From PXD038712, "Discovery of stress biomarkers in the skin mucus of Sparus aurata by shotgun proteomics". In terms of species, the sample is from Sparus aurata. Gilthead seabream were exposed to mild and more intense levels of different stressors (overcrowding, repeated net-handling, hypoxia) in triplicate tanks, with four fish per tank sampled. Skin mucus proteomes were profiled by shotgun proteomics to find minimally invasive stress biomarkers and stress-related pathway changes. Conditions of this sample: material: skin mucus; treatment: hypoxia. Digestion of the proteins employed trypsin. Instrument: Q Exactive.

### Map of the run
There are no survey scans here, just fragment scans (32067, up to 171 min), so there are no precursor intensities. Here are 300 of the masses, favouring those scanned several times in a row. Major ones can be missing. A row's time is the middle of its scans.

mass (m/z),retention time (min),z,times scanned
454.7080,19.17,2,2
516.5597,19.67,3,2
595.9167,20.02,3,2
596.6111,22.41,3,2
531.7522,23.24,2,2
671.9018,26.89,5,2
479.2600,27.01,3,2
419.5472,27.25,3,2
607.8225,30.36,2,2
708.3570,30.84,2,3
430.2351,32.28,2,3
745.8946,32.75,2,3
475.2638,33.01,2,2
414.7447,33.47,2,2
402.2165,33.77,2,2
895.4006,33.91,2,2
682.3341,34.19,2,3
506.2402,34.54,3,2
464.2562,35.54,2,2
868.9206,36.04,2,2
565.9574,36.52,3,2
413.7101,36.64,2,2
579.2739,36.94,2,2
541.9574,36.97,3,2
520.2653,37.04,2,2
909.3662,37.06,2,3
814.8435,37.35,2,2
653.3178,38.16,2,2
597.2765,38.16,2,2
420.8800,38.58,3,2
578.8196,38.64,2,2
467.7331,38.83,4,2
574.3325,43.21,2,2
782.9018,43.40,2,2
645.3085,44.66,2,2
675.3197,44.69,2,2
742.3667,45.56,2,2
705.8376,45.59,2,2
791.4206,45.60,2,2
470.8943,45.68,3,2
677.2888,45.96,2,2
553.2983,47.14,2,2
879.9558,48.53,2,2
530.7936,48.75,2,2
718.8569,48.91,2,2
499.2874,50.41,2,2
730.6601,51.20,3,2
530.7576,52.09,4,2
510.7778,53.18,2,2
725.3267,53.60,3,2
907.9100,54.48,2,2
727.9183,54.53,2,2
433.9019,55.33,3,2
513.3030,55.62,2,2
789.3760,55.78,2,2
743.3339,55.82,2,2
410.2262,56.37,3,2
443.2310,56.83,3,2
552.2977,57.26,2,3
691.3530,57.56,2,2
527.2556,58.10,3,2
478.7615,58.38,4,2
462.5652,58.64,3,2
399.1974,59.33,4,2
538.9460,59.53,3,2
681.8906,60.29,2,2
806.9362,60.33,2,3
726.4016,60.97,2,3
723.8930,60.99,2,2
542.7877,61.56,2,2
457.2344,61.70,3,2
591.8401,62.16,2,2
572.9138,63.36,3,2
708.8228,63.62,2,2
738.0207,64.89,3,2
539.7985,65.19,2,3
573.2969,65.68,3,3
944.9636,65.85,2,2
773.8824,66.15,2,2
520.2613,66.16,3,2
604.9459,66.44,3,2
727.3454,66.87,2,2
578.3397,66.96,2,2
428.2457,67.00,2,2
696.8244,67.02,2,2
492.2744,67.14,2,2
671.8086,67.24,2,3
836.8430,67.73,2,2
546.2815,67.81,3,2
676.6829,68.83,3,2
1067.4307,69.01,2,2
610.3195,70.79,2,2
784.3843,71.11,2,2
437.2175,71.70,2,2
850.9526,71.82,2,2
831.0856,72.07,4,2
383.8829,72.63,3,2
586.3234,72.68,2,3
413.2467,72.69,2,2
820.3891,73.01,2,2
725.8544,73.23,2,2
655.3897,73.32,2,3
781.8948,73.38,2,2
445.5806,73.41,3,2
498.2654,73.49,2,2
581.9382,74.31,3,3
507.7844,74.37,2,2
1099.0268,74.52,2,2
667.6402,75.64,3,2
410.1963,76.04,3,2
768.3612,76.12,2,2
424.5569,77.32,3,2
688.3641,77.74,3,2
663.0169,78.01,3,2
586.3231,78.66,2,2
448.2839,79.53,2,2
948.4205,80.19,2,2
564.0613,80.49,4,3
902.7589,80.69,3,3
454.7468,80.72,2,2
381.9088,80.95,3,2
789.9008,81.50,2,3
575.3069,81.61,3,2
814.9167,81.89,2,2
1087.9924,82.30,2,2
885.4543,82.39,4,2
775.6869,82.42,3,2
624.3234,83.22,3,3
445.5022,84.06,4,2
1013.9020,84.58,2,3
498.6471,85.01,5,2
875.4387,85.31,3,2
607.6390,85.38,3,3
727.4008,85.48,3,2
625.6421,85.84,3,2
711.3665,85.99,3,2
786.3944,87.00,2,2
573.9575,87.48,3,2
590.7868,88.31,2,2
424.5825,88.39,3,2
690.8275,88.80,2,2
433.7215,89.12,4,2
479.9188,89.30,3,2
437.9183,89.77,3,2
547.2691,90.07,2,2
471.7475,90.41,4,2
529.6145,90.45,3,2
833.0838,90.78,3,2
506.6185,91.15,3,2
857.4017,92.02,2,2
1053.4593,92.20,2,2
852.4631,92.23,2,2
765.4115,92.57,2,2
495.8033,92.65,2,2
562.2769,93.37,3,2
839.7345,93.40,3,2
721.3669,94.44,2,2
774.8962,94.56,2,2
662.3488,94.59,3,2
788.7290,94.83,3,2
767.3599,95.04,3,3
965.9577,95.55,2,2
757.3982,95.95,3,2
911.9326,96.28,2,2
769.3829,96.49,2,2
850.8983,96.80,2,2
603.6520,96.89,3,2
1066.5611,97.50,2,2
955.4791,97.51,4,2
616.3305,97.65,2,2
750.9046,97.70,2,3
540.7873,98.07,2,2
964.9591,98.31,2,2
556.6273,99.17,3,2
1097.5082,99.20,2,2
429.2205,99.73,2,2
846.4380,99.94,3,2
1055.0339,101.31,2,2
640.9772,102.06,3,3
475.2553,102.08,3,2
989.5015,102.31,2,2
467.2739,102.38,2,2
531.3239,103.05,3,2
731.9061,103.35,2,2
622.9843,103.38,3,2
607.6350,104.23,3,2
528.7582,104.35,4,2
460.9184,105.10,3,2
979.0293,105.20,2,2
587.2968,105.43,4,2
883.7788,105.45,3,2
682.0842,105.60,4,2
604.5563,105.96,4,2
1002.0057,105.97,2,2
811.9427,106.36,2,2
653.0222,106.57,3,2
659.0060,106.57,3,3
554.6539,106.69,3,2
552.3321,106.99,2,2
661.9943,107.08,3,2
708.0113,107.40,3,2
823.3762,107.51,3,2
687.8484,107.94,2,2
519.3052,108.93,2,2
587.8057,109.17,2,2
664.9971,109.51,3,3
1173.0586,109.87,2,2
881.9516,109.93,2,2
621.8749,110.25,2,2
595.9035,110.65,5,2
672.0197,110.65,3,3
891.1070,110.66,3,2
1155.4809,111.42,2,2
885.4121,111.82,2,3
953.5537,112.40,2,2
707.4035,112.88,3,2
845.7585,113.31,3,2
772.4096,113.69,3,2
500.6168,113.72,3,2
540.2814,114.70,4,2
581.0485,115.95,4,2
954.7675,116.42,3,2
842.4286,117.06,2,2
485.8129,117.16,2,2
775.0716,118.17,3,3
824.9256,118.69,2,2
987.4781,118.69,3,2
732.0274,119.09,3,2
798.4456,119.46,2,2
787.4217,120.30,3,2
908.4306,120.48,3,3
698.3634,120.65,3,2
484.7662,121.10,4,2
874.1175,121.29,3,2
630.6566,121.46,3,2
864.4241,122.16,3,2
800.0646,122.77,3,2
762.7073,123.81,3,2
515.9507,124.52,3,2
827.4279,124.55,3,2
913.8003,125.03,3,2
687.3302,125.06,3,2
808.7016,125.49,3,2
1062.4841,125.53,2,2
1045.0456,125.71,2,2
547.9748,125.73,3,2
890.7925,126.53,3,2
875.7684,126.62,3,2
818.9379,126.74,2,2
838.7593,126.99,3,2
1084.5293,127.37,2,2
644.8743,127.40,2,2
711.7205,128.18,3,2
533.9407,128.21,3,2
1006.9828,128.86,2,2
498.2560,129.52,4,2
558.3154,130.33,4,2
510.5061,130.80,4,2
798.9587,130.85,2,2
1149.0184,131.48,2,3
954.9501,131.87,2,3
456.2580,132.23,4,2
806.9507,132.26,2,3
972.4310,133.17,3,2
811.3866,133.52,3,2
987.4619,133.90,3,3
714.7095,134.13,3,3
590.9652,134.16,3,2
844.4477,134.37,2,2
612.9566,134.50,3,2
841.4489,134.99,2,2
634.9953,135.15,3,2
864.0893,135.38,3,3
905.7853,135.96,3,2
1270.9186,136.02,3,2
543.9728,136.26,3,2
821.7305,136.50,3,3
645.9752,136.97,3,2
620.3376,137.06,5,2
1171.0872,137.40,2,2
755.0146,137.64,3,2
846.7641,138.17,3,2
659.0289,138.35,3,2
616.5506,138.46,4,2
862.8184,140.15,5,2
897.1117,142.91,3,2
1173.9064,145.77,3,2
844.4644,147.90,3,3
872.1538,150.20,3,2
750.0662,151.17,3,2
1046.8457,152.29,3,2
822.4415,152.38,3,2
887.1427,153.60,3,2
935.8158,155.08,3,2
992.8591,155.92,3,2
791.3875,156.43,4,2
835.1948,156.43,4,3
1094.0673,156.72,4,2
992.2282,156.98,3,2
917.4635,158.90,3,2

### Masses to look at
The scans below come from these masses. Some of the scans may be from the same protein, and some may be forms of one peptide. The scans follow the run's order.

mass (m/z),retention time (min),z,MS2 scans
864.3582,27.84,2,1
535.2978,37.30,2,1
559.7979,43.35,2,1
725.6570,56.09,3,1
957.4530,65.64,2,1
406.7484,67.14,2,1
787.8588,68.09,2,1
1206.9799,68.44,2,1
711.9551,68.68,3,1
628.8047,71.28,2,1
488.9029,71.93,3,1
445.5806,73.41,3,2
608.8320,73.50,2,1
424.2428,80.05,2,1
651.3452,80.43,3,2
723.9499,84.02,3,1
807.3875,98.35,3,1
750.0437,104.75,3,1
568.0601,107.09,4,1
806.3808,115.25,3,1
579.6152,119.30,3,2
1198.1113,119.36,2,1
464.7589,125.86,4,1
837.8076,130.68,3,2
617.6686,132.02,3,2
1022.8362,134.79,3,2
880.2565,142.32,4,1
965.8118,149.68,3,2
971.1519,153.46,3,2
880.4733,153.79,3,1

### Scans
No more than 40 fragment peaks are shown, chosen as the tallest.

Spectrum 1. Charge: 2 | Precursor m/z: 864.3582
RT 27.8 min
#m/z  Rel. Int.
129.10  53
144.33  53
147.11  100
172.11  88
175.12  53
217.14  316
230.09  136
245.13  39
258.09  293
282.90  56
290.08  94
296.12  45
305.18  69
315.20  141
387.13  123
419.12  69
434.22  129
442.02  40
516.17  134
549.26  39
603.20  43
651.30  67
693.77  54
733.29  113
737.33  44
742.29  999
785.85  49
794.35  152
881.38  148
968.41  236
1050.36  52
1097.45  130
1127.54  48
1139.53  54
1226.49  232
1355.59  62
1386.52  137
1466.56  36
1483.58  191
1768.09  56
Interpreted peaks: {"147.11": "y1+ +K", "305.18": "y3+ +GT", "434.22": "y4+ +E", "737.33": "y7+ +STD", "794.35": "y8+ +G", "881.38": "y9+ +S", "968.41": "y10+ +S", "1097.45": "y11+ +E", "1226.49": "y12+ +E", "1386.52": "y13+ +C[Carbamidomethyl]", "693.77": "y13++", "1483.58": "y14+ +P", "742.29": "y14++", "245.13": "b2+ +MI", "129.10": "y1-H2O+", "1466.56": "y14-NH3+", "733.29": "y14-H2O++", "217.14": "a2+", "230.09": "PC[Carbamidomethyl]-CO internal", "258.09": "PC[Carbamidomethyl] internal", "290.08": "C[Carbamidomethyl]E internal", "387.13": "PC[Carbamidomethyl]E internal", "419.12": "C[Carbamidomethyl]EE internal", "516.17": "PC[Carbamidomethyl]EE internal", "603.20": "PC[Carbamidomethyl]EES internal"}
First choice: MIPC[Carbamidomethyl]EESSGSTDEGTK (0.99)
From: Poly [ADP-ribose] polymerase (A0A671UNU5)

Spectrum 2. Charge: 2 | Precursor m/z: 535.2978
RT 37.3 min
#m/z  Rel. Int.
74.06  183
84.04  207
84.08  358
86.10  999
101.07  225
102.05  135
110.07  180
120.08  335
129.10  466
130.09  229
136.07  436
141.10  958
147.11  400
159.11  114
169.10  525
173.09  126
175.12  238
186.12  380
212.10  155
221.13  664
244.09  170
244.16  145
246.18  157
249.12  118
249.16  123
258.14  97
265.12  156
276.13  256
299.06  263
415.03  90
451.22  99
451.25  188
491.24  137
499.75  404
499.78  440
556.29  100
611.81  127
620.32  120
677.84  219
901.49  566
Interpreted peaks: {"147.11": "y1+ +K", "246.18": "y2+ +V", "901.49": "y8+", "451.25": "y8++", "499.78": "y9++ +P", "169.10": "b2+ +AP", "129.10": "y1-H2O+", "130.09": "y1-NH3+", "141.10": "a2+", "74.06": "T immonium", "84.04": "E-H2O immonium", "84.08": "K-NH3 immonium", "86.10": "L/I immonium", "102.05": "E immonium"}
First choice: APPNLTTEVK (0.70)
From: Elongation factor 1-alpha (LOC115578801, A0A671YTW0), if the peptide is right

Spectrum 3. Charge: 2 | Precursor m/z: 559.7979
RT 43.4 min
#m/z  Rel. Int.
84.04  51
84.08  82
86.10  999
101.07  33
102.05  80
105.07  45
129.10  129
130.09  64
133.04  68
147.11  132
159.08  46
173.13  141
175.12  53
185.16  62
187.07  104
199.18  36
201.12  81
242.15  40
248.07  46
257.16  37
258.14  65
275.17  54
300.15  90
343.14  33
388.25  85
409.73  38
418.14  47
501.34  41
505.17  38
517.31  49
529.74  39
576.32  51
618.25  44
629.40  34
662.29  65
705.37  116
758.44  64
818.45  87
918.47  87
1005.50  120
Interpreted peaks: {"147.11": "y1+ +K", "275.17": "y2+ +Q", "388.25": "y3+ +L", "501.34": "y4+ +I", "629.40": "y5+ +Q", "758.44": "y6+ +E", "918.47": "y7+ +C[Carbamidomethyl]", "1005.50": "y8+ +S", "201.12": "b2+ +IS", "618.25": "b5+ +C[Carbamidomethyl]EQ", "129.10": "y1-H2O+", "130.09": "y1-NH3+", "257.16": "y2-H2O+", "258.14": "y2-NH3+", "343.14": "b3-H2O+", "173.13": "a2+", "242.15": "QI internal", "248.07": "SC[Carbamidomethyl] internal", "418.14": "C[Carbamidomethyl]EQ internal", "505.17": "SC[Carbamidomethyl]EQ internal", "84.04": "E-H2O immonium", "84.08": "K-NH3 immonium", "86.10": "L/I immonium", "101.07": "Q immonium", "102.05": "E immonium", "133.04": "C(cam) immonium"}
First choice: ISC[Carbamidomethyl]EQILQK (0.99)
From: Cellular retinoic acid-binding protein 1 (CRABP2, A0A671WJ75)

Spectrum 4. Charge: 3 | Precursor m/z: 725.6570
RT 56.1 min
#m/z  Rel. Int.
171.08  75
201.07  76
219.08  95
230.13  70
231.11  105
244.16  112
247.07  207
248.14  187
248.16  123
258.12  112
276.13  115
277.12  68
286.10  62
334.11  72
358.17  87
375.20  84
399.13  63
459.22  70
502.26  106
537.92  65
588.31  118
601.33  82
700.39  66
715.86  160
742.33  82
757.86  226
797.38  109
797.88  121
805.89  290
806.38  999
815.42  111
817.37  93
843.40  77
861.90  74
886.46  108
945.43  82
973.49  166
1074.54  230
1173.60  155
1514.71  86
Interpreted peaks: {"248.16": "y2+ +TK", "1514.71": "y12+", "757.86": "y12++", "806.38": "y13++ +P", "247.07": "b2+ +MD", "334.11": "b3+ +S", "797.38": "y13-H2O++", "797.88": "y13-NH3++", "861.90": "y14-H2O++", "219.08": "a2+", "358.17": "PPY internal"}
First choice: MDSTEPPYSEN[Deamidated]RYNEITK (0.40); MDSTEPPYSENRYN[Deamidated]EITK (0.35)
The doubt is over which residue is modified.
From: Elongation factor 1-alpha (LOC115578801, A0A671YTW0), if the peptide is right

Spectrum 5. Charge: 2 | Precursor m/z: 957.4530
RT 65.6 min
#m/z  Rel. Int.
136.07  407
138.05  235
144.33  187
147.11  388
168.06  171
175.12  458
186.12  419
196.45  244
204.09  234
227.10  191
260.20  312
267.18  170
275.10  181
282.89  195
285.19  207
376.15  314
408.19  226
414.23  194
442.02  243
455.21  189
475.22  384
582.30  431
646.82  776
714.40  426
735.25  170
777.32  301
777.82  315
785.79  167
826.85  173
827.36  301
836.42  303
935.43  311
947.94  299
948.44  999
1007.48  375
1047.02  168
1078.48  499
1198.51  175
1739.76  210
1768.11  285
Interpreted peaks: {"175.12": "y1+ +R", "836.42": "y7+", "1007.48": "y9+ +GN", "582.30": "y10++ +R", "646.82": "y11++ +E", "1078.48": "b9+", "1739.76": "b15+", "408.19": "y3-NH3+", "275.10": "b2-H2O+", "376.15": "b3-H2O+", "475.22": "b4-H2O+", "948.44": "parent-H2O++", "136.07": "Y immonium"}
First choice: [Acetyl]-SYTVEERGNPNSLSYR (0.90)
From: inorganic diphosphatase (PPA1, A0A671XX14)

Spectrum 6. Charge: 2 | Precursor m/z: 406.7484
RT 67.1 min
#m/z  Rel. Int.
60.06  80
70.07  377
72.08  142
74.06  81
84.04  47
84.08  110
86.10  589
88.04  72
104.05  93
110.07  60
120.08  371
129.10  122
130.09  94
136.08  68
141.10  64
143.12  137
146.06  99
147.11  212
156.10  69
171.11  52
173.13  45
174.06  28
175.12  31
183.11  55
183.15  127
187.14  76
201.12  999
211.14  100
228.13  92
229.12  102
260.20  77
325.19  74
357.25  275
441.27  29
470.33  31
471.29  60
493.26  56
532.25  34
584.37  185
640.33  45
Interpreted peaks: {"147.11": "y1+ +K", "260.20": "y2+ +I", "357.25": "y3+ +P", "471.29": "y4+ +N", "584.37": "y5+ +L", "229.12": "b2+ +DI", "129.10": "y1-H2O+", "130.09": "y1-NH3+", "88.04": "a1+", "201.12": "a2+", "183.15": "PI-CO internal", "211.14": "PI internal", "228.13": "LN internal", "325.19": "LNP internal", "70.07": "P immonium", "84.08": "K-NH3 immonium", "86.10": "L/I immonium"}
First choice: DILNPIK (0.99)
From: inorganic diphosphatase (PPA1, A0A671XX14)

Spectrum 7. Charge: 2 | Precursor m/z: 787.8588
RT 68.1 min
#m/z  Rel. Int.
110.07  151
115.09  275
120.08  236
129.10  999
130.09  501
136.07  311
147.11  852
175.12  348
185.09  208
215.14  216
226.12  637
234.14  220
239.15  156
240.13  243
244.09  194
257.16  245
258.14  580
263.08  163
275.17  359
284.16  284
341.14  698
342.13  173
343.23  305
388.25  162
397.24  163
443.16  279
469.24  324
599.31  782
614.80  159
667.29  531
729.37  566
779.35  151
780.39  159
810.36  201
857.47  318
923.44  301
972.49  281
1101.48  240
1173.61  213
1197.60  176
Interpreted peaks: {"147.11": "y1+ +K", "275.17": "y2+ +Q", "388.25": "y3+ +I", "729.37": "y6+ +PDE", "857.47": "y7+ +K", "972.49": "y8+ +D", "1197.60": "y10+ +PQ", "599.31": "y10++", "129.10": "y1-H2O+", "130.09": "y1-NH3+", "257.16": "y2-H2O+", "258.14": "y2-NH3+", "263.08": "a2+", "779.35": "parent-NH3++", "341.14": "PQD internal", "342.13": "PDE internal", "469.24": "PQDK internal", "120.08": "F immonium"}
First choice: C[Pyro-carbamidomethyl]FSPQDKPDEIQK (0.70)
From: non-specific serine/threonine protein kinase (VRK1, A0A671XG79), if the peptide is right

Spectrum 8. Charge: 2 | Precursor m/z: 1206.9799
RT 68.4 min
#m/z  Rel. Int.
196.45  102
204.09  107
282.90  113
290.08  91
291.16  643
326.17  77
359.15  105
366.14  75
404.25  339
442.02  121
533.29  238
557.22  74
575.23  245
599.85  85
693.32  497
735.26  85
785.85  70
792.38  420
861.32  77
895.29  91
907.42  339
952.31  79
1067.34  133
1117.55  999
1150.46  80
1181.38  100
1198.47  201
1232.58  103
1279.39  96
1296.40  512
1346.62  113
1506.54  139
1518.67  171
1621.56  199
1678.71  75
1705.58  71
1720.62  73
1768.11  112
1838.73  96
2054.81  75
Interpreted peaks: {"291.16": "y3+ +GSK", "404.25": "y4+ +I", "533.29": "y5+ +E", "693.32": "y6+ +C[Carbamidomethyl]", "792.38": "y7+ +V", "907.42": "y8+ +D", "1117.55": "y10+ +PI", "1232.58": "y11+ +D", "1346.62": "y12+ +N", "1518.67": "y14+ +GD", "1678.71": "y15+ +C[Carbamidomethyl]", "1838.73": "y16+ +C[Carbamidomethyl]", "2054.81": "y18+ +TD", "359.15": "b3+ +DKD", "575.23": "b5+ +TD", "735.26": "b6+ +C[Carbamidomethyl]", "895.29": "b7+ +C[Carbamidomethyl]", "952.31": "b8+ +G", "1067.34": "b9+ +D", "1181.38": "b10+ +N", "1296.40": "b11+ +D", "1506.54": "b13+ +PI", "1621.56": "b14+ +D", "1720.62": "b15+ +V", "557.22": "b5-H2O+", "1279.39": "b11-NH3+", "1198.47": "parent-NH3++", "290.08": "C[Carbamidomethyl]E internal", "326.17": "DPI internal"}
First choice: DKDTDC[Carbamidomethyl]C[Carbamidomethyl]GDNDPIDVC[Carbamidomethyl]EIGSK (0.99)
From: inorganic diphosphatase (PPA1, A0A671XX14)

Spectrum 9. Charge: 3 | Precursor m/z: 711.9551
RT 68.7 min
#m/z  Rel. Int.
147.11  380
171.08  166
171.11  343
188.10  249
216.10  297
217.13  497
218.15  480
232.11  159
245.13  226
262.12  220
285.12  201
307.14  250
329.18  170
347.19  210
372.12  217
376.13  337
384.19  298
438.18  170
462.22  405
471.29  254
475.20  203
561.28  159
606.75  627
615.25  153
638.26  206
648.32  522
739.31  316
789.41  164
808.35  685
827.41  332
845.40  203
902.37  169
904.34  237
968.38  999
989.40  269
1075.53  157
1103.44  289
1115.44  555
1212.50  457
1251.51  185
Interpreted peaks: {"147.11": "y1+ +K", "218.15": "y2+ +A", "347.19": "y3+ +E", "462.22": "y4+ +D", "561.28": "y5+ +V", "648.32": "y6+ +S", "808.35": "y7+ +C[Carbamidomethyl]", "968.38": "y8+ +C[Carbamidomethyl]", "1115.44": "y9+ +F", "1212.50": "y10+ +P", "606.75": "y10++", "216.10": "b2+ +NT", "376.13": "b3+ +C[Carbamidomethyl]", "475.20": "b4+ +V", "329.18": "y3-H2O+", "615.25": "b6-H2O+", "904.34": "b9-H2O+", "188.10": "a2+", "217.13": "PF-CO internal", "245.13": "PF internal"}
First choice: NTC[Carbamidomethyl]VSASDSPFC[Carbamidomethyl]C[Carbamidomethyl]SVDEAK (0.99)
From: inorganic diphosphatase (PPA1, A0A671XX14)
Further peaks fit a co-eluting peptide: VAFNSYTAEMC[Carbamidomethyl]K (2+, m/z 710.81): b2+ 171.11, y2+ 307.14, y3+ 438.18, y5+ 638.26, y6+ 739.31, y7+ 902.37, y8+ 989.40, y9+ 1103.44

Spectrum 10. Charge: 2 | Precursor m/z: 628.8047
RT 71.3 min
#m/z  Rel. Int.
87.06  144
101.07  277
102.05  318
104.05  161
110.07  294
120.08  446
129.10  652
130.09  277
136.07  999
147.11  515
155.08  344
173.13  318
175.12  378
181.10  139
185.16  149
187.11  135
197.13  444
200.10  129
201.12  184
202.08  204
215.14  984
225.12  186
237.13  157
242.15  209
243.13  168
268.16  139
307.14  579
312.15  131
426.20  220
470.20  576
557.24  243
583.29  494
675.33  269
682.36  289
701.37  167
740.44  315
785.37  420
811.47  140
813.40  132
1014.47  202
Interpreted peaks: {"147.11": "y1+ +K", "307.14": "y2+ +C[Carbamidomethyl]", "470.20": "y3+ +Y", "583.29": "y4+ +I", "682.36": "y5+ +V", "813.40": "y6+ +M", "1014.47": "y8+ +SN", "243.13": "b2+ +EL", "129.10": "y1-H2O+", "130.09": "y1-NH3+", "225.12": "b2-H2O+", "312.15": "b3-H2O+", "426.20": "b4-H2O+", "557.24": "b5-H2O+", "102.05": "a1+", "215.14": "a2+", "173.13": "LS-CO internal", "201.12": "LS internal", "202.08": "SN internal", "87.06": "N immonium", "104.05": "M immonium", "136.07": "Y immonium"}
First choice: ELSNMVIYC[Carbamidomethyl]K (0.99)
From: Phosphoinositide phospholipase C (PLCD1, A0A671YCM3)

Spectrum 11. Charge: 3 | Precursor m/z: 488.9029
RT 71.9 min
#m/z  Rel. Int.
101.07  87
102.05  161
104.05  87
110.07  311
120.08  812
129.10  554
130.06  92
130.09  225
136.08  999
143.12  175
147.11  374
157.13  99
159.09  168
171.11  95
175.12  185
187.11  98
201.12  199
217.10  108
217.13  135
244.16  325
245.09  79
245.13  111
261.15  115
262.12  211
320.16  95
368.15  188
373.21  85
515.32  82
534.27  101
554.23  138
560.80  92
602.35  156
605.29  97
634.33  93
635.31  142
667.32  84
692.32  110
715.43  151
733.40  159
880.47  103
Interpreted peaks: {"147.11": "y1+ +K", "261.15": "y2+ +N", "534.27": "y4+ +C[Carbamidomethyl]L", "635.31": "y5+ +T", "368.15": "b3+ +TEH", "554.23": "b4+ +W", "667.32": "b5+ +I", "129.10": "y1-H2O+", "130.09": "y1-NH3+", "102.05": "E immonium", "110.07": "H immonium", "136.08": "Y immonium", "159.09": "W immonium"}
First choice: TEHWIYTC[Carbamidomethyl]LNK (0.99)
From: Phosphoinositide phospholipase C (PLCD1, A0A671YCM3)

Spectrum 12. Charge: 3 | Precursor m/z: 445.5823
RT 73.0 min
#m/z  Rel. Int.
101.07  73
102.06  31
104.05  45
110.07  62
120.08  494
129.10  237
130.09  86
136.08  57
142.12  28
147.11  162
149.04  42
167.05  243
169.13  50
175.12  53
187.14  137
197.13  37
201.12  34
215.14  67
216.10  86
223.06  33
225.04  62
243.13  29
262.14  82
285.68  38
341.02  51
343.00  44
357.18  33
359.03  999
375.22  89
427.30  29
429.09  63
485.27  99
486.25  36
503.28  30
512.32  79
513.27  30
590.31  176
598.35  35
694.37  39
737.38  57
Interpreted peaks: {"147.11": "y1+ +K", "262.14": "y2+ +D", "375.22": "y3+ +L", "503.28": "y4+ +Q", "590.31": "y5+ +S", "737.38": "y6+ +F", "485.27": "b4+", "598.35": "b5+ +L", "129.10": "y1-H2O+", "130.09": "y1-NH3+", "357.18": "QDL internal", "101.07": "Q immonium", "120.08": "F immonium"}
First choice: IKQDLFSQLDK (0.99)
From: 3-hydroxyacyl-CoA dehydrogenase (HADH, A0A671WSK9)

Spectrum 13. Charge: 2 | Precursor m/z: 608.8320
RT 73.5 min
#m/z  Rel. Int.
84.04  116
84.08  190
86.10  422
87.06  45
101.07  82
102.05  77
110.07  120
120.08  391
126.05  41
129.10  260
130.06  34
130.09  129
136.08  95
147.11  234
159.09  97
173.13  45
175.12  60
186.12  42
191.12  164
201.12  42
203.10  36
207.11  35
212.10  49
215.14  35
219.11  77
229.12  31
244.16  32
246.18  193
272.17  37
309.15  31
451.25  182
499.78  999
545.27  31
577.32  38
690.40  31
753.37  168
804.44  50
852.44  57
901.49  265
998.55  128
Interpreted peaks: {"147.11": "y1+ +K", "246.18": "y2+ +V", "577.32": "y5+ +TTE", "690.40": "y6+ +L", "804.44": "y7+ +N", "901.49": "y8+ +P", "451.25": "y8++", "998.55": "y9+ +P", "499.78": "y9++", "219.11": "b2+ +FA", "129.10": "y1-H2O+", "130.09": "y1-NH3+", "191.12": "a2+", "201.12": "EV-CO internal", "203.10": "TT internal", "212.10": "PN internal", "215.14": "LT internal", "229.12": "EV internal", "309.15": "PPN internal", "84.04": "E-H2O immonium", "84.08": "K-NH3 immonium", "86.10": "L/I immonium", "87.06": "N immonium", "102.05": "E immonium", "120.08": "F immonium"}
First choice: FAPPNLTTEVK (0.99)
From: Elongation factor 1-alpha (LOC115578801, A0A671YTW0)

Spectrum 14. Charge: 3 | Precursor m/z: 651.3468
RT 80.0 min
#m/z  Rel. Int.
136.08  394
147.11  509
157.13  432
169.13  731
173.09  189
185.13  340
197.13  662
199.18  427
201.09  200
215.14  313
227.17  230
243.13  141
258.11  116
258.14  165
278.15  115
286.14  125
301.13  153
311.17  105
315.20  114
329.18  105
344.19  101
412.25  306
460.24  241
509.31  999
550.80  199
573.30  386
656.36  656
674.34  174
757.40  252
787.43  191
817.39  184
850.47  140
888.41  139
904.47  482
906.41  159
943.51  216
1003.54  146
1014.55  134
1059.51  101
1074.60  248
Interpreted peaks: {"147.11": "y1+ +K", "315.20": "y3+ +PA", "412.25": "y4+ +P", "509.31": "y5+ +P", "850.47": "y9+", "906.41": "b8+", "888.41": "b8-H2O+", "311.17": "PVN internal"}
First choice: DDGKLEFTPVNGAVPPPAK (0.90)
From: non-specific serine/threonine protein kinase (VRK1, A0A671XG79)

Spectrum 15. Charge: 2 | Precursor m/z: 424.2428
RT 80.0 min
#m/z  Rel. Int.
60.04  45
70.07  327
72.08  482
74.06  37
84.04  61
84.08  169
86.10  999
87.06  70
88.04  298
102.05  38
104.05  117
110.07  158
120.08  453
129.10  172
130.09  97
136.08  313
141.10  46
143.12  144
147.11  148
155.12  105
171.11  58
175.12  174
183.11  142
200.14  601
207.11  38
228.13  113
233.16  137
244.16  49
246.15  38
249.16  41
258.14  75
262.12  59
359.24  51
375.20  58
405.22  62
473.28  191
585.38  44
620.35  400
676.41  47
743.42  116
Interpreted peaks: {"175.12": "y1+ +R", "246.15": "y2+ +A", "359.24": "y3+ +L", "473.28": "y4+ +N", "620.35": "y5+ +F", "228.13": "b2+ +NL", "375.20": "b3+ +F", "87.06": "a1+", "200.14": "a2+", "262.12": "FN internal", "86.10": "L/I immonium", "120.08": "F immonium"}
First choice: NLFNLAR (0.99)
From: a variant or close relative of vesicle-fusing ATPase (VPS4B, A0A671YY05)

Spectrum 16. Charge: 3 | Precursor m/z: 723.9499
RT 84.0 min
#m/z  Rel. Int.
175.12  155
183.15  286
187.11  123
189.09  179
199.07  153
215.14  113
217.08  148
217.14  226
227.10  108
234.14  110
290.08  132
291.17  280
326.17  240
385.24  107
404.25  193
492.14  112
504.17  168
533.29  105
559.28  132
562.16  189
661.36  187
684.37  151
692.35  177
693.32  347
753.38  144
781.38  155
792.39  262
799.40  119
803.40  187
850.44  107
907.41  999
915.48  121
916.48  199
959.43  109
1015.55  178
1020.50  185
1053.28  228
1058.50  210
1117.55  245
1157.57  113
Compared with scan 8, the neutral mass is about 243.12 Da lighter. The peaks in common include that scan's y3+, y4+, y5+, y6+, y7+, y8+ and y10+. Moved by the same mass: that scan's b6+ to 492.14 (b4+ here), b11+ to 1053.28 (b9+ here).
Interpreted peaks: {"234.14": "y2+ +SK", "291.17": "y3+ +G", "404.25": "y4+ +I", "533.29": "y5+ +E", "693.32": "y6+ +C[Carbamidomethyl]", "792.39": "y7+ +V", "907.41": "y8+ +D", "1020.50": "y9+ +I", "1117.55": "y10+ +P", "559.28": "y10++", "217.08": "b2+ +DT", "492.14": "b4+ +DC[Carbamidomethyl]", "1053.28": "b9+", "199.07": "b2-H2O+", "189.09": "a2+", "290.08": "C[Carbamidomethyl]E internal", "326.17": "DPI internal", "504.17": "DVC[Carbamidomethyl]E internal"}
First choice: DTDC[Carbamidomethyl]C[Carbamidomethyl]GDNDPIDVC[Carbamidomethyl]EIGSK (0.99)
From: inorganic diphosphatase (PPA1, A0A671XX14)

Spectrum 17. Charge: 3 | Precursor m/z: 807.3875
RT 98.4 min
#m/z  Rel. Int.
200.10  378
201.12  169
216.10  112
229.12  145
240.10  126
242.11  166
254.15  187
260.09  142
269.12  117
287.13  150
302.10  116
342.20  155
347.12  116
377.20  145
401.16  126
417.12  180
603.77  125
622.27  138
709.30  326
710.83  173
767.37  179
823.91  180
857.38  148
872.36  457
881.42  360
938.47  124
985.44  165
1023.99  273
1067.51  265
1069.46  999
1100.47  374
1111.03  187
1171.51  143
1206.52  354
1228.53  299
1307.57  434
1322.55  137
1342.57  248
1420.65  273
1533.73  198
Interpreted peaks: {"377.20": "y3+ +TEK", "857.38": "y7+", "1069.46": "y9+ +PD", "1206.52": "y10+ +H", "603.77": "y10++", "1307.57": "y11+ +T", "1420.65": "y12+ +L", "710.83": "y12++", "1533.73": "y13+ +L", "767.37": "y13++", "823.91": "y14++ +I", "881.42": "y15++ +D", "1023.99": "y18++ +GDI", "1067.51": "y19++ +S", "1111.03": "y20++ +S", "200.10": "b3+ +GAA", "287.13": "b4+ +S", "269.12": "b4-H2O+", "201.12": "DI-CO internal", "229.12": "DI internal", "260.09": "SGD internal", "342.20": "IDI internal", "347.12": "SSGD internal", "401.16": "GDID internal"}
First choice: GAASSGDIDILLTHPDYTSETEK (0.99)
From: DNA polymerase (POLB, A0A671YLY0)

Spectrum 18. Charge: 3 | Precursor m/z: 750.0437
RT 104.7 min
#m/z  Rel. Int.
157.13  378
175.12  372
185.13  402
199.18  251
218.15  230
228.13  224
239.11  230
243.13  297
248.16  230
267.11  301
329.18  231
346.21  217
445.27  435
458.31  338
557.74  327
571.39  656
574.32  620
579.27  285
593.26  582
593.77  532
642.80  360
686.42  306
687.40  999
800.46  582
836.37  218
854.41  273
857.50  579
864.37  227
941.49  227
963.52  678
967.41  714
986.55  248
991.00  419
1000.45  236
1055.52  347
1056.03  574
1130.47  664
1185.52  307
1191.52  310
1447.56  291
Interpreted peaks: none made
First choice: none found
Part of the spectrum fits: GATELNHEDYMEGILEVQAK (3+, m/z 749.69): y2+ 218.15, y3+ 346.21, y4+ 445.27, y5+ 574.32, y6+ 687.40, b9+ 967.41, y9+ 986.55

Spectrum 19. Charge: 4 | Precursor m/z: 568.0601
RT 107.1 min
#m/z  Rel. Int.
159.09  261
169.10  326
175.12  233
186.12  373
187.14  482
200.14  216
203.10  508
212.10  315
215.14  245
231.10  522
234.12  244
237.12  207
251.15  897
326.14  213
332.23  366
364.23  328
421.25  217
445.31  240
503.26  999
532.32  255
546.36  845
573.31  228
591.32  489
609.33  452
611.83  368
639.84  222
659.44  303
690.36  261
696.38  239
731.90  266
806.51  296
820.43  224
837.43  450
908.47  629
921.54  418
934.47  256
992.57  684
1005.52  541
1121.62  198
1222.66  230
Interpreted peaks: {"332.23": "y3+ +GKK", "445.31": "y4+ +L", "546.36": "y5+ +T", "659.44": "y6+ +I", "806.51": "y7+ +F", "921.54": "y8+ +D", "992.57": "y9+ +A", "1121.62": "y10+ +E", "1222.66": "y11+ +T", "611.83": "y11++", "251.15": "b2+ +LH", "364.23": "b3+ +L", "421.25": "b4+ +G", "609.33": "b6+ +ST", "820.43": "b8+ +PN", "934.47": "b9+ +N", "591.32": "b6-H2O+", "186.12": "GK internal", "187.14": "LT-CO internal", "203.10": "TE-CO internal", "212.10": "PN internal", "215.14": "LT internal", "231.10": "TE internal", "326.14": "PNN internal"}
First choice: LHLGSTPNNLTEADFITLGKK (0.99)
From: a variant or close relative of vesicle-fusing ATPase (VPS4B, A0A671YY05)

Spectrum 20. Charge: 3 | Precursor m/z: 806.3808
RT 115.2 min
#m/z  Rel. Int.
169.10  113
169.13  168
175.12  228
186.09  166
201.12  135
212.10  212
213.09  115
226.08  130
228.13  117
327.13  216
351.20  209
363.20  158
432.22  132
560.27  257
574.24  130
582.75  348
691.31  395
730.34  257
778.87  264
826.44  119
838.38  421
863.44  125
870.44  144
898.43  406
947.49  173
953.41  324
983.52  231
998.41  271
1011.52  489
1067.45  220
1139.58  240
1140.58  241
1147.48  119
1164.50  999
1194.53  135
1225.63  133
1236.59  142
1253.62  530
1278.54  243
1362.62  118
Interpreted peaks: {"175.12": "y1+ +R", "432.22": "y3+ +QE", "560.27": "y4+ +Q", "691.31": "y5+ +M", "838.38": "y6+ +F", "953.41": "y7+ +D", "1067.45": "y8+ +N", "1164.50": "y9+ +P", "582.75": "y9++", "1278.54": "y10+ +N", "186.09": "b3+ +GAG", "898.43": "b9+", "1011.52": "b10+ +I", "1139.58": "b11+ +Q", "1253.62": "b12+ +N", "1147.48": "y9-NH3+", "574.24": "y9-NH3++", "1236.59": "b12-NH3+", "870.44": "a9+", "983.52": "a10+", "1225.63": "a12+", "212.10": "NP internal", "327.13": "PND internal", "1140.58": "b11+ isotope"}
First choice: GAGQEIRDAIQNPNDFMQQER (0.99)
From: Family with sequence similarity 49 member A (CYRIA, A0A671VKU8)

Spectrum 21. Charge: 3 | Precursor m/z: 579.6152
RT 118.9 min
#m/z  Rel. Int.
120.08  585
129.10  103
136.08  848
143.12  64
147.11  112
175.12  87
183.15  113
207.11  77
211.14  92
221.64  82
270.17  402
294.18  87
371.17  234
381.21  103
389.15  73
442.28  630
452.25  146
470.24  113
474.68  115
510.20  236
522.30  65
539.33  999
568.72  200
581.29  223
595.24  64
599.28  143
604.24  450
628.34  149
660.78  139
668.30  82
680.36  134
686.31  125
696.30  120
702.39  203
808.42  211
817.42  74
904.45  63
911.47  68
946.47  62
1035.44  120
Interpreted peaks: {"175.12": "y1+ +R", "442.28": "y4+ +PLG", "221.64": "y4++", "539.33": "y5+ +P", "270.17": "y5++", "702.39": "y6+ +Y", "817.42": "y7+ +D", "904.45": "y8+ +S", "211.14": "b2+ +PL", "371.17": "b3+ +C[Carbamidomethyl]", "470.24": "b4+ +V", "599.28": "b5+ +E", "686.31": "b6+ +S", "1035.44": "b9+ +FSD", "522.30": "y5-NH3+", "668.30": "b6-H2O+", "183.15": "a2+", "389.15": "C[Carbamidomethyl]VE internal", "120.08": "F immonium", "136.08": "Y immonium"}
First choice: PLC[Carbamidomethyl]VESFSDYPPLGR (0.99)
From: Elongation factor 1-alpha (LOC115578801, A0A671YTW0)

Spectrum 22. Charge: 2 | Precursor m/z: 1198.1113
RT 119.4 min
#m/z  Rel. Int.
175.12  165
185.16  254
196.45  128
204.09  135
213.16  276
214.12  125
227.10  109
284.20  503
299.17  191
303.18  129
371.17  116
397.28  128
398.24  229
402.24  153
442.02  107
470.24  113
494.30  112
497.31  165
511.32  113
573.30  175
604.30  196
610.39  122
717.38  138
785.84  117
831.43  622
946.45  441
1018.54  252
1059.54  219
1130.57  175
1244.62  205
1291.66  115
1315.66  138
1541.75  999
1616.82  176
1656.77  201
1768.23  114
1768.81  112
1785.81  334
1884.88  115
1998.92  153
Interpreted peaks: {"175.12": "y1+ +R", "303.18": "y2+ +Q", "402.24": "y3+ +V", "604.30": "y5+ +SD", "717.38": "y6+ +I", "831.43": "y7+ +N", "946.45": "y8+ +N[Deamidated]", "1059.54": "y9+ +L", "1130.57": "y10+ +A", "1244.62": "y11+ +N", "1315.66": "y12+ +A", "1541.75": "y14+ +PE", "1656.77": "y15+ +D", "1785.81": "y16+ +E", "1884.88": "y17+ +V", "1998.92": "y18+ +N", "213.16": "b2+ +VI", "284.20": "b3+ +A", "397.28": "b4+ +I", "511.32": "b5+ +N", "610.39": "b6+ +V", "494.30": "b5-NH3+", "185.16": "a2+", "214.12": "NV internal", "227.10": "PE internal", "299.17": "AIN internal", "398.24": "AINV internal"}
First choice: VIAINVEDPEANALN[Deamidated]NISDVQR (0.95)
From: inorganic diphosphatase (PPA1, A0A671XX14)

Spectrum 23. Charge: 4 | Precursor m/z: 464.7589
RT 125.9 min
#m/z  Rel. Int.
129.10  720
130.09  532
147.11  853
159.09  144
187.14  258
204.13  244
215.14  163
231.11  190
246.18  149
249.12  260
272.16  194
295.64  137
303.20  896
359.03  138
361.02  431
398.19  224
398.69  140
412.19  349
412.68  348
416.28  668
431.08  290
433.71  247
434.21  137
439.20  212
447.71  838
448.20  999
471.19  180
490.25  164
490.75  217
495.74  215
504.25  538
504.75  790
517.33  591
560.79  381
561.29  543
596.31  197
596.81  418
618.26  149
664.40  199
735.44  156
Interpreted peaks: {"147.11": "y1+ +K", "246.18": "y2+ +V", "303.20": "y3+ +G", "416.28": "y4+ +L", "517.33": "y5+ +T", "664.40": "y6+ +F", "735.44": "y7+ +A", "412.68": "b7++", "448.20": "b8++ +A", "504.75": "b9++ +L", "561.29": "b10++ +L", "596.81": "b11++ +A", "129.10": "y1-H2O+", "130.09": "y1-NH3+", "439.20": "b8-H2O++", "495.74": "b9-H2O++", "187.14": "TL-CO internal", "215.14": "TL internal", "231.11": "FT-H2O internal", "249.12": "FT internal", "272.16": "TLG internal"}
First choice: N[Deamidated]GQTREHALLAFTLGVK (0.60); NGQTREHALLAFTLGVK picked at isotope +1 (0.30)
The extra dalton could be deamidation or an isotope peak.
From: Elongation factor 1-alpha (LOC115578801, A0A671YTW0)

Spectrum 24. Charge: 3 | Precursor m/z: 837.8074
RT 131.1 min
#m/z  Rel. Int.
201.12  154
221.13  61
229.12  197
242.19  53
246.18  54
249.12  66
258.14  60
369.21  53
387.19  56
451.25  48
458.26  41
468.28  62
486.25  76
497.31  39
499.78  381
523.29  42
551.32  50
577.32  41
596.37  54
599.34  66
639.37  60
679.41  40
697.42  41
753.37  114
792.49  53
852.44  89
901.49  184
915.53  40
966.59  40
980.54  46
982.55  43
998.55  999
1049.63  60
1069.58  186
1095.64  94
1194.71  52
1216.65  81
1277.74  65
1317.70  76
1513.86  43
Relative to scan 13, the neutral mass is about 1294.75 Da heavier. The peaks in common include that scan's y2+, y5+, y8+, y8++, y9+ and y9++. Shifted by that mass: that scan's b2+ to 1513.86 (b15+ here).
Interpreted peaks: {"246.18": "y2+ +VK", "577.32": "y5+ +TTE", "901.49": "y8+ +PNL", "451.25": "y8++", "998.55": "y9+ +P", "499.78": "y9++", "1069.58": "y10+ +A", "1216.65": "y11+ +F", "1317.70": "y12+ +T", "229.12": "b2+ +VE", "387.19": "b4+ +TG", "486.25": "b5+ +V", "599.34": "b6+ +L", "982.55": "b10+", "1095.64": "b11+ +L", "1194.71": "b12+ +V", "1513.86": "b15+ +TFA", "458.26": "y4-H2O+", "980.54": "y9-H2O+", "1277.74": "b13-H2O+", "639.37": "b13-H2O++", "201.12": "a2+", "221.13": "TF-CO internal", "242.19": "LK internal", "249.12": "TF internal", "258.14": "TGV internal", "369.21": "PGTL internal", "468.28": "PGTLV internal", "523.29": "PPNLT internal"}
First choice: VETGVLKPGTLVTFAPPNLTTEVK (0.99)
From: Elongation factor 1-alpha (LOC115578801, A0A671YTW0)

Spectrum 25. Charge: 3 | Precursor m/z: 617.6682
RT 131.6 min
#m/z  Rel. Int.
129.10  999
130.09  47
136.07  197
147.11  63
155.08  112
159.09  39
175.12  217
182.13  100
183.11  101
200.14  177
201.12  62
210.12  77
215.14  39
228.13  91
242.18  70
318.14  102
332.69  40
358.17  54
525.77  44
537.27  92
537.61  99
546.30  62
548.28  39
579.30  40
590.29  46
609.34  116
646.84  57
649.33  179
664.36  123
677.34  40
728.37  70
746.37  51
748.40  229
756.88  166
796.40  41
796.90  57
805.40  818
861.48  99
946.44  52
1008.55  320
Interpreted peaks: {"175.12": "y1+ +R", "664.36": "y4+ +WFR", "332.69": "y4++", "525.77": "y8++", "590.29": "y9++ +E", "646.84": "y10++ +L", "728.37": "y11++ +Y", "756.88": "y12++ +G", "805.40": "y13++ +P", "537.27": "y13+++", "242.18": "b2+ +LK", "796.40": "y13-H2O++", "796.90": "y13-NH3++", "318.14": "PGY internal", "136.07": "Y immonium", "159.09": "W immonium", "537.61": "y13+++ isotope"}
First choice: LKPGYLEATVDWFRR (0.99)
From: inorganic diphosphatase (PPA1, A0A671XX14)
Further peaks fit a co-eluting peptide: QVFLVTELMR (2+, m/z 618.35): b2+ 228.13, y4+ 548.28, y5+ 649.33, y6+ 748.40, y7+ 861.48, y8+ 1008.55

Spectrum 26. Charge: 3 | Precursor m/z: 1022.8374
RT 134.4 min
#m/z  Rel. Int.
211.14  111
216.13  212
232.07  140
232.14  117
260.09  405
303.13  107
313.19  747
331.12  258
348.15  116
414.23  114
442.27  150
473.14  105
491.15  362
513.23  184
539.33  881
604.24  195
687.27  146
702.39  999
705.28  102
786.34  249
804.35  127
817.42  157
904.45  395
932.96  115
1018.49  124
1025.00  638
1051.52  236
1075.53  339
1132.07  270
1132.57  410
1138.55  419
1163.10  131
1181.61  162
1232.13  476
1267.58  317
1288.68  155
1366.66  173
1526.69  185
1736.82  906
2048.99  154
Against scan 21, this peptide measures about 1329.67 Da heavier. Recurring here: that scan's y4+, y5+, y6+, y7+ and y8+.
Interpreted peaks: {"232.14": "y2+ +GR", "442.27": "y4+ +PL", "539.33": "y5+ +P", "702.39": "y6+ +Y", "817.42": "y7+ +D", "904.45": "y8+ +S", "1051.52": "y9+ +F", "1138.55": "y10+ +S", "1267.58": "y11+ +E", "1366.66": "y12+ +V", "1526.69": "y13+ +C[Carbamidomethyl]", "1736.82": "y15+ +PL", "932.96": "y16++ +K", "2048.99": "y18+ +PS", "1025.00": "y18++", "1075.53": "y19++ +T", "1132.07": "y20++ +L", "1181.61": "y21++ +V", "1232.13": "y22++ +T", "1288.68": "y23++ +I", "260.09": "b3+ +SGD", "331.12": "b4+ +A", "491.15": "b5+ +C[Carbamidomethyl]", "604.24": "b6+ +I", "705.28": "b7+ +T", "804.35": "b8+ +V", "1018.49": "b10+ +LT", "473.14": "b5-H2O+", "687.27": "b7-H2O+", "786.34": "b8-H2O+", "303.13": "a4+", "211.14": "PL internal", "216.13": "SK internal", "232.07": "AC[Carbamidomethyl] internal", "313.19": "PSK internal", "414.23": "TPSK internal", "1132.57": "y20++ isotope"}
First choice: SGDAC[Carbamidomethyl]ITVLTPSKPLC[Carbamidomethyl]VESFSDYPPLGR (0.99)
From: Elongation factor 1-alpha (LOC115578801, A0A671YTW0)

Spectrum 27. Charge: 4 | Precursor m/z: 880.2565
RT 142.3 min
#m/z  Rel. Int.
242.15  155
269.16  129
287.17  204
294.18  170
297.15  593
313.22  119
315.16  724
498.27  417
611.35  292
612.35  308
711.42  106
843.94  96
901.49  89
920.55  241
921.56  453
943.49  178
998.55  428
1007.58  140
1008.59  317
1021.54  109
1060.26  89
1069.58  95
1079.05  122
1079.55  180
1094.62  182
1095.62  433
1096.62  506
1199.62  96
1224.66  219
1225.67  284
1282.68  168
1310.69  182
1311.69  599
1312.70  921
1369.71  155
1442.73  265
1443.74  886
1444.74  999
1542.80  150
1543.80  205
Relative to scan 24, this peptide measures about 1006.60 Da heavier. The peaks in common include that scan's y8+, y9+ and y10+.
Interpreted peaks: {"901.49": "y8+", "998.55": "y9+ +P", "1069.58": "y10+ +A", "1007.58": "b11+", "1199.62": "y11-NH3+"}
First choice: IGGIGTVPVGRVETGVLKPGTLVTFAPPNLTTEVK (0.60)
From: Elongation factor 1-alpha (LOC115578801, A0A671YTW0), if the peptide is right

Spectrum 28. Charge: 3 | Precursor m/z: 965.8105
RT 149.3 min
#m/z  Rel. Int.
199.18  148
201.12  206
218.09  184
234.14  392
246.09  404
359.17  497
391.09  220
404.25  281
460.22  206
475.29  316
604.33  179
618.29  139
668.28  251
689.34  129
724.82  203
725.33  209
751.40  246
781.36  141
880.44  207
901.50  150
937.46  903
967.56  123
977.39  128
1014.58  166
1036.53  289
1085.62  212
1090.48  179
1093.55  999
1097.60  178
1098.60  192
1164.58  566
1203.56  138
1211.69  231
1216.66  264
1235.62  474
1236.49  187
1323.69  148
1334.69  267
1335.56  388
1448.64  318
Interpreted peaks: {"234.14": "y2+ +SK", "404.25": "y4+ +GI", "475.29": "y5+ +A", "604.33": "y6+ +E", "751.40": "y7+ +F", "880.44": "y8+ +E", "937.46": "y9+ +G", "1036.53": "y10+ +V", "1093.55": "y11+ +G", "1164.58": "y12+ +A", "1235.62": "y13+ +A", "1334.69": "y14+ +V", "246.09": "b2+ +NM", "359.17": "b3+ +I", "460.22": "b4+ +T", "618.29": "b6+ +GT", "1236.49": "b12+", "1335.56": "b13+ +V", "1448.64": "b14+ +L", "218.09": "a2+", "201.12": "IS internal"}
First choice: NMITGTSQADC[Carbamidomethyl]GVLIVAAGVGEFEAGISK (0.99)
From: Elongation factor 1-alpha (LOC115578801, A0A671YTW0)

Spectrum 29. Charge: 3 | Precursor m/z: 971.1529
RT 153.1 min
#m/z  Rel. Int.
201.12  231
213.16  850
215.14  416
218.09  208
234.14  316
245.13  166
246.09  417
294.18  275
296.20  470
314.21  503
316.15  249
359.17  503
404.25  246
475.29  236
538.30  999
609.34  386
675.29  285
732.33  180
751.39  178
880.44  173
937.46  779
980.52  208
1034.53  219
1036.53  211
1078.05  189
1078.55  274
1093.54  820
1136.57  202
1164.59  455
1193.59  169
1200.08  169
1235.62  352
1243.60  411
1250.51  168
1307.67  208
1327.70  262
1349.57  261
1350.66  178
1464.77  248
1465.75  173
Compared with scan 28, this peptide measures about 16.03 Da heavier. Recurring here: scan 28's y5+, y7+, y8+, y9+, y10+, y11+, y12+ and y13+.
Interpreted peaks: {"234.14": "y2+ +SK", "404.25": "y4+ +GI", "475.29": "y5+ +A", "751.39": "y7+ +FE", "880.44": "y8+ +E", "937.46": "y9+ +G", "1036.53": "y10+ +V", "1093.54": "y11+ +G", "1164.59": "y12+ +A", "1235.62": "y13+ +A"}
First choice: NM[Oxidation]ITGTSQADC[Carbamidomethyl]GVLIVAAGVGEFEAGISK (0.90)
From: Elongation factor 1-alpha (LOC115578801, A0A671YTW0)

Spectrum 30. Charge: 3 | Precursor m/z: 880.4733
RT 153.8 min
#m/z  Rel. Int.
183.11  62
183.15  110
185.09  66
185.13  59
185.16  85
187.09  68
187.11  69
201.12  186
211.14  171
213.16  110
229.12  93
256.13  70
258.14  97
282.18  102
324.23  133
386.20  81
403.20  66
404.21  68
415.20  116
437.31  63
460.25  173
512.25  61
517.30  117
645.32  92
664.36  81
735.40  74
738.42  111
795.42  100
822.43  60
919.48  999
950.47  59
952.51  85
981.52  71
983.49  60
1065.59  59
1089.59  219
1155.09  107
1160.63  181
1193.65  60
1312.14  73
Interpreted peaks: {"404.21": "y3+ +EQK", "517.30": "y4+ +L", "664.36": "y5+ +F", "735.40": "y6+ +A", "822.43": "y7+ +S", "919.48": "y8+ +P", "460.25": "y8++", "1089.59": "y10+ +GI", "1160.63": "y11+ +A", "229.12": "b2+ +DL", "415.20": "b3+ +W", "512.25": "b4+ +P", "738.42": "b6+ +LL", "258.14": "y2-NH3+", "386.20": "y3-H2O+", "201.12": "a2+", "183.15": "PL-CO internal", "185.09": "PS internal", "185.13": "IA internal", "211.14": "PL internal", "256.13": "PSA internal", "324.23": "PLL internal", "403.20": "PSAF internal", "437.31": "PLLL internal", "645.32": "PSAFLE internal"}
First choice: DLWPLLLSAQDNIAGIPSAFLEQK (0.99)
From: Serine/arginine repetitive matrix protein 1 (srrm1, A0A671WD25)

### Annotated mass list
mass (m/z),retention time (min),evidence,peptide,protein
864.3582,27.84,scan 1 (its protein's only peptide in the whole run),MIPC[Carbamidomethyl]EESSGSTDEGTK,Poly [ADP-ribose] polymerase (A0A671UNU5) (rests on one peptide)
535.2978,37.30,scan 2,APPNLTTEVK (uncertain),"Elongation factor 1-alpha (A0A671YTW0), if the peptide is right"
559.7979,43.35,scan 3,ISC[Carbamidomethyl]EQILQK,CRABP2
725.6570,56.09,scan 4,MDSTEPPYSEN[Deamidated]RYNEITK (only a guess),"Elongation factor 1-alpha (A0A671YTW0), if the peptide is right"
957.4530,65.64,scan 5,[Acetyl]-SYTVEERGNPNSLSYR,PPA1
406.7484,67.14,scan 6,DILNPIK,PPA1
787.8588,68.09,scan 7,C[Pyro-carbamidomethyl]FSPQDKPDEIQK (uncertain),"VRK1, if the peptide is right"
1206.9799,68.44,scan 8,DKDTDC[Carbamidomethyl]C[Carbamidomethyl]GDNDPIDVC[Carbamidomethyl]EIGSK,PPA1
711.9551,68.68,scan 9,NTC[Carbamidomethyl]VSASDSPFC[Carbamidomethyl]C[Carbamidomethyl]SVDEAK,PPA1
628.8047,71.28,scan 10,ELSNMVIYC[Carbamidomethyl]K,PLCD1
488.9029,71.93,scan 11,TEHWIYTC[Carbamidomethyl]LNK,PLCD1
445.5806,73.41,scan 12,IKQDLFSQLDK,HADH
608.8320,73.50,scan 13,FAPPNLTTEVK,Elongation factor 1-alpha (A0A671YTW0)
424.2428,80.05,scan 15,NLFNLAR,a variant or close relative of VPS4B
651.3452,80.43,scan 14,DDGKLEFTPVNGAVPPPAK,VRK1
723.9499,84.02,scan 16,DTDC[Carbamidomethyl]C[Carbamidomethyl]GDNDPIDVC[Carbamidomethyl]EIGSK,PPA1
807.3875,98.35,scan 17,GAASSGDIDILLTHPDYTSETEK,POLB
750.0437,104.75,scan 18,not assigned,-
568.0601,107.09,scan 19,LHLGSTPNNLTEADFITLGKK,a variant or close relative of VPS4B
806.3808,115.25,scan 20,GAGQEIRDAIQNPNDFMQQER,CYRIA
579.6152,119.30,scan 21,PLC[Carbamidomethyl]VESFSDYPPLGR,Elongation factor 1-alpha (A0A671YTW0)
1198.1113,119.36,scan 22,VIAINVEDPEANALN[Deamidated]NISDVQR,PPA1
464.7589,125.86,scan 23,N[Deamidated]GQTREHALLAFTLGVK (uncertain),Elongation factor 1-alpha (A0A671YTW0)
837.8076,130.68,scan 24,VETGVLKPGTLVTFAPPNLTTEVK,Elongation factor 1-alpha (A0A671YTW0)
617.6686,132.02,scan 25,LKPGYLEATVDWFRR,PPA1
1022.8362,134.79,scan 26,SGDAC[Carbamidomethyl]ITVLTPSKPLC[Carbamidomethyl]VESFSDYPPLGR,Elongation factor 1-alpha (A0A671YTW0)
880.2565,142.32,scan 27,IGGIGTVPVGRVETGVLKPGTLVTFAPPNLTTEVK (uncertain),"Elongation factor 1-alpha (A0A671YTW0), if the peptide is right"
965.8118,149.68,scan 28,NMITGTSQADC[Carbamidomethyl]GVLIVAAGVGEFEAGISK,Elongation factor 1-alpha (A0A671YTW0)
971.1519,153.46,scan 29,NM[Oxidation]ITGTSQADC[Carbamidomethyl]GVLIVAAGVGEFEAGISK,Elongation factor 1-alpha (A0A671YTW0)
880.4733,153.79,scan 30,DLWPLLLSAQDNIAGIPSAFLEQK,srrm1

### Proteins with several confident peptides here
- Scans 5, 6, 8, 9, 16, 22 and 25: 7 peptides of inorganic diphosphatase (PPA1, A0A671XX14). These scans cover residues 2-17, 65-71, 109-129, 157-193 and 245-263 of its 291 residues.
- Scans 10 and 11: 2 peptides of Phosphoinositide phospholipase C (PLCD1, A0A671YCM3). These scans cover residues 162-172 and 508-517 of its 774 residues.
- Scans 13, 21, 23, 24, 26, 28 and 29: 6 peptides of Elongation factor 1-alpha (LOC115578801, A0A671YTW0). These scans cover residues 101-146, 267-290 and 396-423 of its 462 residues. Scans 2, 4 and 27 may belong here too.
- Scans 15 and 19: 2 peptides of vesicle-fusing ATPase (VPS4B, A0A671YY05) or of its close relatives.